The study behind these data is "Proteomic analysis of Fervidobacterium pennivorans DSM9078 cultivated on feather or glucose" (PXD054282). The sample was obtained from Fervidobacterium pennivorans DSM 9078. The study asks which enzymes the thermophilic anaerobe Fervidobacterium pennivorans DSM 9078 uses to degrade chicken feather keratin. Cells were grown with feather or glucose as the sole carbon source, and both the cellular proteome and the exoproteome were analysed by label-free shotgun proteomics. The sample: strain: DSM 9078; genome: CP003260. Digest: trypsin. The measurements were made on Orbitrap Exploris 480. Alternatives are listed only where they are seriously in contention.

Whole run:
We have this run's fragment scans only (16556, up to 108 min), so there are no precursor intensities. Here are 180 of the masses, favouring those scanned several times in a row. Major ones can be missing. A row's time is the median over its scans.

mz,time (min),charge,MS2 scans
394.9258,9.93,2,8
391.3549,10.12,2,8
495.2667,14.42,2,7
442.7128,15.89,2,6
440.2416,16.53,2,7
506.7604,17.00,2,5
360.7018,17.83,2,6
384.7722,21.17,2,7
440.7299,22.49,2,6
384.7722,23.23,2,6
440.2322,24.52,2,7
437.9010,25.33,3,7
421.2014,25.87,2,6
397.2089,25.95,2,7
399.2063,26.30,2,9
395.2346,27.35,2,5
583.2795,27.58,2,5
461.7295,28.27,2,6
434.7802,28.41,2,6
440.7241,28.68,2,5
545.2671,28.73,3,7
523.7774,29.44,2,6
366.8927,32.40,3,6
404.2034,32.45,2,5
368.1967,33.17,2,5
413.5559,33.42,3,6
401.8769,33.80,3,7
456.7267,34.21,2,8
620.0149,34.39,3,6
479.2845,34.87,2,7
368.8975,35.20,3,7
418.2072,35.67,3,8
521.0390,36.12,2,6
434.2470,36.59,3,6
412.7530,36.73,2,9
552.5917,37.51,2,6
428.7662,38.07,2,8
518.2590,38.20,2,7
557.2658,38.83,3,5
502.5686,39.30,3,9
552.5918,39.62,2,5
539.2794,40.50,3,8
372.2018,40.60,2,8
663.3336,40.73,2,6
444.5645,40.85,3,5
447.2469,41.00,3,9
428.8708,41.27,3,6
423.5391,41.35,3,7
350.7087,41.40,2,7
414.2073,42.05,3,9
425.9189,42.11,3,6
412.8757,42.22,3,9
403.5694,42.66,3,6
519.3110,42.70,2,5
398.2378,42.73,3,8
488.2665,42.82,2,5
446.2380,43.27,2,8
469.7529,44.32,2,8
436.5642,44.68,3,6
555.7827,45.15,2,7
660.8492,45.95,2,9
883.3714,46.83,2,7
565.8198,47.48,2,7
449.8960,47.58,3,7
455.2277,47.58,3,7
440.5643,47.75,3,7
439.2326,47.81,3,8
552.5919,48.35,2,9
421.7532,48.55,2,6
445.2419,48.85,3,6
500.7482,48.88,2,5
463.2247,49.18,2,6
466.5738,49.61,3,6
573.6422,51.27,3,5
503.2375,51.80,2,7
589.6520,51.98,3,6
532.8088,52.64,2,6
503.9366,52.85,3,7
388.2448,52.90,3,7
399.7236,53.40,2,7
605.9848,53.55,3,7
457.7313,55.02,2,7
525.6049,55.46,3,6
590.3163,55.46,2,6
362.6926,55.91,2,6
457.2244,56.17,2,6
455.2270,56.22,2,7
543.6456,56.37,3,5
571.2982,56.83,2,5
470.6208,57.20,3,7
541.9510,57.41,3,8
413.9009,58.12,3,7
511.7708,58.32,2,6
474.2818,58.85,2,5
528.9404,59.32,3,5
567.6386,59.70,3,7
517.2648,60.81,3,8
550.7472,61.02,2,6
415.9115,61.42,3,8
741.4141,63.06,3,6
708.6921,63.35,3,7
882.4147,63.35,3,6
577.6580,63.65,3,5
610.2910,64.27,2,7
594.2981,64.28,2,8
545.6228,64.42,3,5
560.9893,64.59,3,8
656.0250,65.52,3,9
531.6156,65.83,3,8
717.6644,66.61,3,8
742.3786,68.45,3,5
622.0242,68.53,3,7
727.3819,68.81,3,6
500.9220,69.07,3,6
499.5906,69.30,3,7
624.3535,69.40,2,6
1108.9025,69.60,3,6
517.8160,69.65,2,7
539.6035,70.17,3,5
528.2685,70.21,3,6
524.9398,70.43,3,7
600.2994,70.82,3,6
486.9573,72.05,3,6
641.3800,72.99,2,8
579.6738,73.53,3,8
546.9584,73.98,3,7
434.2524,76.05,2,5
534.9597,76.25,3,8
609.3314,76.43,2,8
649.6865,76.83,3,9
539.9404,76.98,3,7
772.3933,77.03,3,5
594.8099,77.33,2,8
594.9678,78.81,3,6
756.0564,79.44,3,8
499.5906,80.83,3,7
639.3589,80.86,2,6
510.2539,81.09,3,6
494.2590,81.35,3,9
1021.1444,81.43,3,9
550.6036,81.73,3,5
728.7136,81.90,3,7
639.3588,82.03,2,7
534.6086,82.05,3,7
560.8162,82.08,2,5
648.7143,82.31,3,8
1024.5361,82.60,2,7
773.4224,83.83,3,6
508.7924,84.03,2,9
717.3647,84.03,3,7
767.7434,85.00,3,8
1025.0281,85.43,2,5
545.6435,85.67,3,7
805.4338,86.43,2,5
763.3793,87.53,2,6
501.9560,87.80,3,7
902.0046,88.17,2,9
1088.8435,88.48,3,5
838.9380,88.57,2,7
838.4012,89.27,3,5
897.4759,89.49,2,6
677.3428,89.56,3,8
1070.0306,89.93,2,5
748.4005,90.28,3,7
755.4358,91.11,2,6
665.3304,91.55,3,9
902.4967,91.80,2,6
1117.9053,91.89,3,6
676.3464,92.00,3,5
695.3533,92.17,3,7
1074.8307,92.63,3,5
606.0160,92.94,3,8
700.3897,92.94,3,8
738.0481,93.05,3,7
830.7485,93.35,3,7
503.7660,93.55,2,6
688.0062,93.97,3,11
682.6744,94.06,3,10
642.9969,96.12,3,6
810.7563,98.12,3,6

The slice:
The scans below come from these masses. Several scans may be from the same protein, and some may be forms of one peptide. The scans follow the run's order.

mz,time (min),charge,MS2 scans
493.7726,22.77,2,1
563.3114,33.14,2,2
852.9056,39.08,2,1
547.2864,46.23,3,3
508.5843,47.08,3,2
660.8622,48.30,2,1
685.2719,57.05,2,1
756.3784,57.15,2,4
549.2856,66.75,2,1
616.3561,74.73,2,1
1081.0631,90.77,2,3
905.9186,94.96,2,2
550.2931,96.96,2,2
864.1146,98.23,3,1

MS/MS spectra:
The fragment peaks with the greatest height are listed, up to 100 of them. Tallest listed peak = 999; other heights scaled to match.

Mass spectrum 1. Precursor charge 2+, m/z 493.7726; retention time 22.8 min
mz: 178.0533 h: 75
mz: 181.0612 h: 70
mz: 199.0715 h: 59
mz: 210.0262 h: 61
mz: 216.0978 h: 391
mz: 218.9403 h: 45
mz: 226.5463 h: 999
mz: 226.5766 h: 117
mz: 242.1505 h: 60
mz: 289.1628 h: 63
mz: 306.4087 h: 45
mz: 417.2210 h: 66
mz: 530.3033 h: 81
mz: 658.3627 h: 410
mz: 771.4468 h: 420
Call: SQLGAIQNR [99%]
From: Flagellin (Ferpe_1852, H9UEF9)
Peaks accounted for:
ion	m/z
b2-NH3+	199.0715
b2+	216.0978
int QL	242.1505
y2+	289.1628
y3+	417.2210
y4+	530.3033
y6+	658.3627
y7+	771.4468

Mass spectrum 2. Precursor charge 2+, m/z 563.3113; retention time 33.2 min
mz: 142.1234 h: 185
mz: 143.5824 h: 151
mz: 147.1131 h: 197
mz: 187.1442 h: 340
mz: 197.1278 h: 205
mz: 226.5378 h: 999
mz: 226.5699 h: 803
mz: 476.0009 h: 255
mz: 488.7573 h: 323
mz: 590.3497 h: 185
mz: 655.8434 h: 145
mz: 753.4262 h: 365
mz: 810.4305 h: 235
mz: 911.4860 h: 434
Call: LTTGYSASVVK [99%]
From: Hydroxylamine reductase (hcp, H9UDV4)
Peaks accounted for:
ion	m/z
y1+	147.1131
a2+	187.1442
b2-H2O+	197.1278
y6+	590.3497
y7+	753.4262
y8+	810.4305
y9+	911.4860

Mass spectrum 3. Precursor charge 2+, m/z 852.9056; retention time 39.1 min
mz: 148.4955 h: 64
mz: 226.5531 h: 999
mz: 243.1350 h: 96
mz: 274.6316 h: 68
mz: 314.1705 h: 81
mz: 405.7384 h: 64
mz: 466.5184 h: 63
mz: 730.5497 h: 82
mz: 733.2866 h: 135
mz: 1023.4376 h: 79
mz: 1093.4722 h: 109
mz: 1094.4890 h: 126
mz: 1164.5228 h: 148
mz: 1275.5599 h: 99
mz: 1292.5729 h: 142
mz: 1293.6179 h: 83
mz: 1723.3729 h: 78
Call: ELAVQAASDTNTDVDR [90%]
From: Flagellin (Ferpe_1852, H9UEF9)
Peaks accounted for:
ion	m/z
b2+	243.1350
b3+	314.1705
y10+	1093.4722
y11+	1164.5228
y12-NH3+	1275.5599
y12+	1292.5729

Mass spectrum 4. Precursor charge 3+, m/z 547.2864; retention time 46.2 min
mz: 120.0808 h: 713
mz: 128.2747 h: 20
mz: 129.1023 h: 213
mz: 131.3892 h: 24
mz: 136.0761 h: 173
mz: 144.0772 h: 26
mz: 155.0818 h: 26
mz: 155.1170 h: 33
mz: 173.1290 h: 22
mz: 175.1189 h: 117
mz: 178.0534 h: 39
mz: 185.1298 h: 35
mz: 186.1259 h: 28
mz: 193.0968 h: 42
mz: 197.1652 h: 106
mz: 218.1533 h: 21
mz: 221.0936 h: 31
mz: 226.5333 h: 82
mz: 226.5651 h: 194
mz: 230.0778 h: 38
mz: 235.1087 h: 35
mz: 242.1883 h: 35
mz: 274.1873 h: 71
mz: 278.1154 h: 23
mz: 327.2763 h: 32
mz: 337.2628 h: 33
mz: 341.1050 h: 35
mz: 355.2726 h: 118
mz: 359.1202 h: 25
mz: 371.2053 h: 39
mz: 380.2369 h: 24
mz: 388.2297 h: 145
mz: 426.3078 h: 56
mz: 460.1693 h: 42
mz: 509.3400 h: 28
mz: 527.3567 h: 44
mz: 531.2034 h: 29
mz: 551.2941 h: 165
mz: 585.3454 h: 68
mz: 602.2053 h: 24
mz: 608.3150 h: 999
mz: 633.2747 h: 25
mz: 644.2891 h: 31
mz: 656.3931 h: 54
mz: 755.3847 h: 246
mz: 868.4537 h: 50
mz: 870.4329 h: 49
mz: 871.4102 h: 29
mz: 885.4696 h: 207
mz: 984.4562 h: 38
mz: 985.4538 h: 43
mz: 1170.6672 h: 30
Call: KIIATENDFGYNVR [99%]
From: Uncharacterized protein (Ferpe_1924, H9UEN0)
Peaks accounted for:
ion	m/z
imm. F	120.0808
imm. Y	136.0761
y1+	175.1189
int IA	185.1298
int GY-CO	193.0968
int GY	221.0936
int ND	230.0778
b2+	242.1883
y2+	274.1873
int YN	278.1154
a3+	327.2763
b3-H2O+	337.2628
b3+	355.2726
int END	359.1202
y3-NH3+	371.2053
y3+	388.2297
b4+	426.3078
int TEND	460.1693
b5-H2O+	509.3400
b5+	527.3567
y4+	551.2941
y5+	608.3150
b6+	656.3931
y6+	755.3847
b8+	885.4696
y8+	984.4562
y8+ isotope	985.4538

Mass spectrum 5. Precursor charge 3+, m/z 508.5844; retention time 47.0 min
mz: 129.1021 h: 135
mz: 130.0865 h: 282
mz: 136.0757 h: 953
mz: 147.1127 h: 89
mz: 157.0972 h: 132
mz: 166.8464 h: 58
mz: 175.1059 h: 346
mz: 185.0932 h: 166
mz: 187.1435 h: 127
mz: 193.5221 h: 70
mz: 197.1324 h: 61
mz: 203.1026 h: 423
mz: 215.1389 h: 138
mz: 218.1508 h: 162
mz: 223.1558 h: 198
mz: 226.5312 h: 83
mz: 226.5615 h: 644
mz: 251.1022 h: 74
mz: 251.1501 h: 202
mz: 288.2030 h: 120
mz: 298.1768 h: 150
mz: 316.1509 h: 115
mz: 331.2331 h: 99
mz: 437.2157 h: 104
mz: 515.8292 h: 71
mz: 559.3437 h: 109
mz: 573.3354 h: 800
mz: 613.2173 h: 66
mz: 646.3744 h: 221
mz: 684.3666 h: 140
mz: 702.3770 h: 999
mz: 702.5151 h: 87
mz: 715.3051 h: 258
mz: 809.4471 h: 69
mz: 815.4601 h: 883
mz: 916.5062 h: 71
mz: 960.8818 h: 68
Call: HIEGYDYSEVIAK [99%]
From: Hydroxylamine reductase (hcp, H9UDV4)
Peaks accounted for:
ion	m/z
y1-H2O+	129.1021
y1-NH3+	130.0865
imm. Y	136.0757
y1+	147.1127
y2+	218.1508
a2+	223.1558
b2+	251.1501
int SEV	316.1509
y3+	331.2331
b4+	437.2157
y5+	559.3437
y6+	646.3744
b6+	715.3051
y7+	809.4471
Another precursor seems to contribute: TTIEGVEIR/2 at m/z 509.28, with b2+ 203.1026, y2+ 288.2030, y5+ 573.3354, y6+ 702.3770, y7+ 815.4601, y8+ 916.5062

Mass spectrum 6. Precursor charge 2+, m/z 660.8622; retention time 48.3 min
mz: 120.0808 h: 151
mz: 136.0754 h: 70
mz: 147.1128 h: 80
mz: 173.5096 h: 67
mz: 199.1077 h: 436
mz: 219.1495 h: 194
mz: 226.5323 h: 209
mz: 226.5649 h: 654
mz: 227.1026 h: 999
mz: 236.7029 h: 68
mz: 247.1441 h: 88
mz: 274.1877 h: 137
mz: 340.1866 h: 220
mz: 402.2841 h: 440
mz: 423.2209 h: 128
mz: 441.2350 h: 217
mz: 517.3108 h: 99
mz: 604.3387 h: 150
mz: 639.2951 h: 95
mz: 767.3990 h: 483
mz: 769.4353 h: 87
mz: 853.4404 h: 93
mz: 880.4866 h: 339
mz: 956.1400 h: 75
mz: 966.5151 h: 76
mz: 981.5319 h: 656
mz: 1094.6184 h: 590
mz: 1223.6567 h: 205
Call: PELTLYSDVRK [99%]
From: Uncharacterized protein (Ferpe_1924, H9UEN0)
Peaks accounted for:
ion	m/z
imm. Y	136.0754
y1+	147.1128
a2+	199.1077
b2+	227.1026
b3+	340.1866
y3+	402.2841
b4-H2O+	423.2209
b4+	441.2350
y4+	517.3108
y5+	604.3387
y6+	767.3990
y7+	880.4866
y8+	981.5319
y9+	1094.6184
y10+	1223.6567

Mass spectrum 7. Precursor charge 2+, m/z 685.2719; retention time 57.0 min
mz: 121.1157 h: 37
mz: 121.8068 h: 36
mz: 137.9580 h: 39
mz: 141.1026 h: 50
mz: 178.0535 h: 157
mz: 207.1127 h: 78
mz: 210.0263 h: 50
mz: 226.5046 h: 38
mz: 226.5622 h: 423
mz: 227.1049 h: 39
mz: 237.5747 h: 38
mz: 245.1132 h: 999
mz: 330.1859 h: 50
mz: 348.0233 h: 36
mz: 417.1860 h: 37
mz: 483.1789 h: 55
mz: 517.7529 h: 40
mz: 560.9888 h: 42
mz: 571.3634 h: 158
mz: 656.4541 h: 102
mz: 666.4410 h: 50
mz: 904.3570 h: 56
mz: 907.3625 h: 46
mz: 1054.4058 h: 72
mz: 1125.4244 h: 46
Call: unidentified

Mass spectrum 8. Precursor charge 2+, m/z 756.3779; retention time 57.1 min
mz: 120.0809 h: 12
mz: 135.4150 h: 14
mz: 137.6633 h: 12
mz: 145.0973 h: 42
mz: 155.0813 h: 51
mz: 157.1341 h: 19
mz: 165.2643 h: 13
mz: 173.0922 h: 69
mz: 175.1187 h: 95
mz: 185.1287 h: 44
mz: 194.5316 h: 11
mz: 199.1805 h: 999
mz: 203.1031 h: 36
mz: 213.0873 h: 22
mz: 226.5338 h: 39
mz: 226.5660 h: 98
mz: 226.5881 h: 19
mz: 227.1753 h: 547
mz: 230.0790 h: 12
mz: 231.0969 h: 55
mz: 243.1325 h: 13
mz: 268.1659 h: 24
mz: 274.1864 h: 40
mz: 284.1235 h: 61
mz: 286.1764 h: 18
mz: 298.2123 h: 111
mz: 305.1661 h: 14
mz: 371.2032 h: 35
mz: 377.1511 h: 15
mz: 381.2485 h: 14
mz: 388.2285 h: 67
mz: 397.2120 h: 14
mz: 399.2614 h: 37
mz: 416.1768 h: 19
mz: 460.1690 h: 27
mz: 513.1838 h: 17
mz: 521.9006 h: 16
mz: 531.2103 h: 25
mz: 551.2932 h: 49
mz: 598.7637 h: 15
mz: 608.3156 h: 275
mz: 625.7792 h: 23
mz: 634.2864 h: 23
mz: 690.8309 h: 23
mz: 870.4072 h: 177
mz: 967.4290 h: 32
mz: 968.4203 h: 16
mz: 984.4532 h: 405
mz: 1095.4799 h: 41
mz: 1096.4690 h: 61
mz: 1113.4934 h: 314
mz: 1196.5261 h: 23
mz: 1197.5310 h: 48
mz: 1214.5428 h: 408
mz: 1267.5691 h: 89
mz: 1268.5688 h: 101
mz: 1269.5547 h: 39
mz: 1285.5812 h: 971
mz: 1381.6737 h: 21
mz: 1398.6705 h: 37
Compared with scan 4, the neutral mass is about 128.10 Da lighter. Shared peaks include that scan's y1+, y2+, y3+, y4+, y5+ and y8+. Moved by the same mass: scan 4's b3+ to 227.1753 (b2+ here), b4+ to 298.2123 (b3+ here), b5+ to 399.2614 (b4+ here).
Call: IIATENDFGYNVR [99%]
From: Uncharacterized protein (Ferpe_1924, H9UEN0)
Peaks accounted for:
ion	m/z
imm. F	120.0809
int AT-CO	145.0973
int AT-H2O	155.0813
int IA-CO	157.1341
int AT	173.0922
y1+	175.1187
int IA	185.1287
a2+	199.1805
int TE-CO	203.1031
int TE-H2O	213.0873
b2+	227.1753
int ND	230.0790
int TE	231.0969
int IAT-H2O	268.1659
y2+	274.1864
int IAT	286.1764
b3+	298.2123
y3-NH3+	371.2032
b4-H2O+	381.2485
y3+	388.2285
b4+	399.2614
int ATEN	416.1768
int TEND	460.1690
y4+	551.2932
y10-H2O++	598.7637
y5+	608.3156
y11-H2O++	634.2864
y12-H2O++	690.8309
y7+	870.4072
y8-NH3+	967.4290
y8+	984.4532
y9-H2O+	1095.4799
y9-NH3+	1096.4690
y9+	1113.4934
y10-H2O+	1196.5261
y10+	1214.5428
y11-H2O+	1267.5691
y11-H2O+ isotope	1268.5688
y11+	1285.5812
y12+	1398.6705

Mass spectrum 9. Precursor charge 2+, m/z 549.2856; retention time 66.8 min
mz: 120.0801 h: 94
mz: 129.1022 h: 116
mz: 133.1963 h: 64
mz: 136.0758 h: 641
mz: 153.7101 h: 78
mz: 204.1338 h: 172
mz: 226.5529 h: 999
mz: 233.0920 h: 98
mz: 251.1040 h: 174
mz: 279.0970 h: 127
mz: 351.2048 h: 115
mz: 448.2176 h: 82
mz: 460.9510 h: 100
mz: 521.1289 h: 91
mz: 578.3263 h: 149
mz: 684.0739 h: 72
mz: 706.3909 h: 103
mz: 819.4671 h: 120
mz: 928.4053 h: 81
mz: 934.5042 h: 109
Call: YDIQLNFGK [99%]
From: Uncharacterized protein (Ferpe_0966, H9UC33)
Peaks accounted for:
ion	m/z
imm. F	120.0801
y1-H2O+	129.1022
imm. Y	136.0758
y2+	204.1338
a2+	251.1040
b2+	279.0970
y3+	351.2048
y4-NH3+	448.2176
y5+	578.3263
y6+	706.3909
y7+	819.4671
y8+	934.5042

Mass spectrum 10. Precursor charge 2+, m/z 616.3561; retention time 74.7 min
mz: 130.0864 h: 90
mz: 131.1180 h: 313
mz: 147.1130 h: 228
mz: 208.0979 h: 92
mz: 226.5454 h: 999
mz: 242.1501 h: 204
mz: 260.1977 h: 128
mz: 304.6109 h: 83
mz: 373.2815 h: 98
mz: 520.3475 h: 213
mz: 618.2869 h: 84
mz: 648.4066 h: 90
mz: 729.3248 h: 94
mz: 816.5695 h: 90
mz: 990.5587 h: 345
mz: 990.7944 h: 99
Call: LQDNLQFILK [99%]
From: Hydroxylamine reductase (hcp, H9UDV4)
Peaks accounted for:
ion	m/z
y1-NH3+	130.0864
y1+	147.1130
b2+	242.1501
y2+	260.1977
y3+	373.2815
y4+	520.3475
y5+	648.4066
y8+	990.5587

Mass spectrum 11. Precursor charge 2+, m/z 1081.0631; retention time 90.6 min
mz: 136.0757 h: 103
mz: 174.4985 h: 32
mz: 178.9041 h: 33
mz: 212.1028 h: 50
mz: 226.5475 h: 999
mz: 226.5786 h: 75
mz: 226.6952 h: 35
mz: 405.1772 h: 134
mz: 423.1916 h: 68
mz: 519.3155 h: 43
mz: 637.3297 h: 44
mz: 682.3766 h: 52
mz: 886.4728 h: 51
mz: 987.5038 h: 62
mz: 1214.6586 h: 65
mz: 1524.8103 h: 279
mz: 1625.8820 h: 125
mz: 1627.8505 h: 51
Call: ATYSITPNVNLTGFYGTLTK [90%]
From: Uncharacterized protein (Ferpe_1924, H9UEN0)
Peaks accounted for:
ion	m/z
imm. Y	136.0757
int PN	212.1028
b4-H2O+	405.1772
b4+	423.1916
y5+	519.3155
b6+	637.3297
y6+	682.3766
y8+	886.4728
y9+	987.5038
y11+	1214.6586
y14+	1524.8103
y15+	1625.8820

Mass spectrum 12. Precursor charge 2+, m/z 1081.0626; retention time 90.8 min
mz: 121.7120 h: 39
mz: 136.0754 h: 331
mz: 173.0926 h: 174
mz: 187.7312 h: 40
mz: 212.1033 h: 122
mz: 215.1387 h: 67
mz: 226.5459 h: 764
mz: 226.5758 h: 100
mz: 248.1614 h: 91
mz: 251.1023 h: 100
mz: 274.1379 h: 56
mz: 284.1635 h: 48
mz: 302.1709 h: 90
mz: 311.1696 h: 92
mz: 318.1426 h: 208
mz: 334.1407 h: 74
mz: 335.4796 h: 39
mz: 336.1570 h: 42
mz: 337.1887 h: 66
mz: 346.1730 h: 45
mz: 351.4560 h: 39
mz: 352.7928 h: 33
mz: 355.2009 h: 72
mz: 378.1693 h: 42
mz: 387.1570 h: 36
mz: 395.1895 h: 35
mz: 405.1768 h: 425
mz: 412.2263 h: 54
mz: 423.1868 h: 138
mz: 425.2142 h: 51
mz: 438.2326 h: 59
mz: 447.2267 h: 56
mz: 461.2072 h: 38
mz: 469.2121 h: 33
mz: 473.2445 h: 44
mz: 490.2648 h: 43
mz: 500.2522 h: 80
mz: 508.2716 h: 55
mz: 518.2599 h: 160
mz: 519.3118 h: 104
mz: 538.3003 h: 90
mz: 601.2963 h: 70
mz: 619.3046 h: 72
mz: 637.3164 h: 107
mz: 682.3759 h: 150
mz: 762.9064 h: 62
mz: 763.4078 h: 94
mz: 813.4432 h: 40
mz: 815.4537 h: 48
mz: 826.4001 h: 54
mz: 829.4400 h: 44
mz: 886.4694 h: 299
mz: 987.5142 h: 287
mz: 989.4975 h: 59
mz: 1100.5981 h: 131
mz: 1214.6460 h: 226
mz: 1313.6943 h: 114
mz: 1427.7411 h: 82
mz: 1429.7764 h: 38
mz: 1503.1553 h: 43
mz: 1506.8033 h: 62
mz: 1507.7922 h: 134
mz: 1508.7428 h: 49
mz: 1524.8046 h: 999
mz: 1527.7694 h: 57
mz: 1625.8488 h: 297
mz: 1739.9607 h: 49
The same precursor as scan 11 and at about the same time. The peaks in common include scan 11's b6+, y5+, y6+, y8+, y9+, y11+, y14+ and y15+.
Call: ATYSITPNVNLTGFYGTLTK [99%]
From: Uncharacterized protein (Ferpe_1924, H9UEN0)
Peaks accounted for:
ion	m/z
imm. Y	136.0754
b2+	173.0926
int PN	212.1033
int IT	215.1387
y2+	248.1614
int YS	251.1023
int SIT	302.1709
int PNV	311.1696
b3-H2O+	318.1426
b3+	336.1570
a4+	395.1895
b4-H2O+	405.1768
b4+	423.1868
int PNVN	425.2142
b5-H2O+	518.2599
y5+	519.3118
int PNVNL	538.3003
b6-H2O+	619.3046
b6+	637.3164
y6+	682.3759
y14++	762.9064
y14++ isotope	763.4078
y15++	813.4432
y7+	829.4400
y8+	886.4694
y9+	987.5142
y10+	1100.5981
y11+	1214.6460
y12+	1313.6943
y13+	1427.7411
y14-H2O+	1506.8033
y14-NH3+	1507.7922
y14+	1524.8046
y15+	1625.8488

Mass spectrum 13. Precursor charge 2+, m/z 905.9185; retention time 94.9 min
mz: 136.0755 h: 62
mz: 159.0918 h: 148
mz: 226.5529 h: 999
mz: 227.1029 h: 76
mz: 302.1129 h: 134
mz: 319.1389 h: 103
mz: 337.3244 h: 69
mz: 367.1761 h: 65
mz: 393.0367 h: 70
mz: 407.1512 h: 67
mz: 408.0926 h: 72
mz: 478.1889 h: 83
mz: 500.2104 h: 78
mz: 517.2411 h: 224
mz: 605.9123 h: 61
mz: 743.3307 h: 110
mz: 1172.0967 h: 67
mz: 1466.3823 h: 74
Call: DAYGAYTVINPEPTWN [90%]
From: Uncharacterized protein (Ferpe_1924, H9UEN0)
Peaks accounted for:
ion	m/z
imm. Y	136.0755
imm. W	159.0918
y2-NH3+	302.1129
y2+	319.1389
b4+	407.1512
b5+	478.1889
y4-NH3+	500.2104
y4+	517.2411
y6+	743.3307

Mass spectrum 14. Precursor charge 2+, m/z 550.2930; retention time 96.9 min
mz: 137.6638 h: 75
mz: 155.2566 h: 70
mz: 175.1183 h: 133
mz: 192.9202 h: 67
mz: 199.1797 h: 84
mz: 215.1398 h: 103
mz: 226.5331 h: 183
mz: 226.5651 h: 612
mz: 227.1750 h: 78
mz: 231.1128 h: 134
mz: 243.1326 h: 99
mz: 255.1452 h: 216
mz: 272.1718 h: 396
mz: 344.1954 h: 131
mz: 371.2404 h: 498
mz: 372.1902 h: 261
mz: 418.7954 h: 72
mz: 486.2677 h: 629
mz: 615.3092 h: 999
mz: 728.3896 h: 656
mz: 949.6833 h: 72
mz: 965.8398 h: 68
Call: YTTTVYVPR [55%]
From: D-alanyl-D-alanine carboxypeptidase (Penicillin-binding protein 4) (Ferpe_1644, H9UDV9), if the peptide is right
Peaks accounted for:
ion	m/z
y1+	175.1183
y2-NH3+	255.1452
y2+	272.1718
y3+	371.2404

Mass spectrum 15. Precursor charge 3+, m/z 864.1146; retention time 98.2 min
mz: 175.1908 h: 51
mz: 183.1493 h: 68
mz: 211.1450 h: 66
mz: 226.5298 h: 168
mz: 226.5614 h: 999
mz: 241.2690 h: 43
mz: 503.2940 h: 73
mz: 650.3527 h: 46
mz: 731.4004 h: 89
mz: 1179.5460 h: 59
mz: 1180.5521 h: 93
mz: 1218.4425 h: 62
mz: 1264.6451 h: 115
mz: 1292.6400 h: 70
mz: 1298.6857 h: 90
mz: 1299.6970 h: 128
Call: NRFDISQFGGGLPLEEVIDTGVAR [60%]
From: Flagellin (Ferpe_1852, H9UEF9), if the peptide is right
Peaks accounted for:
ion	m/z
y5+	503.2940
y7+	731.4004
b11+	1179.5460
b12+	1292.6400
y12+	1298.6857
y12+ isotope	1299.6970

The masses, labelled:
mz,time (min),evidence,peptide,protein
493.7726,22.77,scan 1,SQLGAIQNR,Flagellin (H9UEF9)
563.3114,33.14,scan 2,LTTGYSASVVK,hcp
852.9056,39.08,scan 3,ELAVQAASDTNTDVDR,Flagellin (H9UEF9)
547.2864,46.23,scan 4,KIIATENDFGYNVR,Uncharacterized protein (H9UEN0)
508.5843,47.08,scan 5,HIEGYDYSEVIAK,hcp
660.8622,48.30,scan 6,PELTLYSDVRK,Uncharacterized protein (H9UEN0)
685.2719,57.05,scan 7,not assigned,-
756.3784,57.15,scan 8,IIATENDFGYNVR,Uncharacterized protein (H9UEN0)
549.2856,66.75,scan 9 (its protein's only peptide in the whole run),YDIQLNFGK,Uncharacterized protein (H9UC33) (rests on one peptide)
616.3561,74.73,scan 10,LQDNLQFILK,hcp
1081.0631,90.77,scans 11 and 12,ATYSITPNVNLTGFYGTLTK,Uncharacterized protein (H9UEN0)
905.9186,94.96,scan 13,DAYGAYTVINPEPTWN,Uncharacterized protein (H9UEN0)
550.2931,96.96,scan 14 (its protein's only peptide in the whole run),YTTTVYVPR (uncertain),"D-alanyl-D-alanine carboxypeptidase (Penicillin-binding protein 4) (H9UDV9), if the peptide is right (rests on one peptide)"
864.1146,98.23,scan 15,NRFDISQFGGGLPLEEVIDTGVAR (uncertain),"Flagellin (H9UEF9), if the peptide is right"

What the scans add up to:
- Scans 1 and 3: 2 peptides of Flagellin (Ferpe_1852, H9UEF9). These scans cover residues 92-107 and 318-326 of its 390 residues. Scan 15 may belong here too.
- Scans 2, 5 and 10: 3 peptides of Hydroxylamine reductase (hcp, H9UDV4). These scans cover residues 34-43, 226-238 and 254-264 of its 433 residues.
- Scans 4, 6, 8, 11, 12 and 13: 5 peptides of Uncharacterized protein (Ferpe_1924, H9UEN0). These scans cover residues 377-436 of its 445 residues.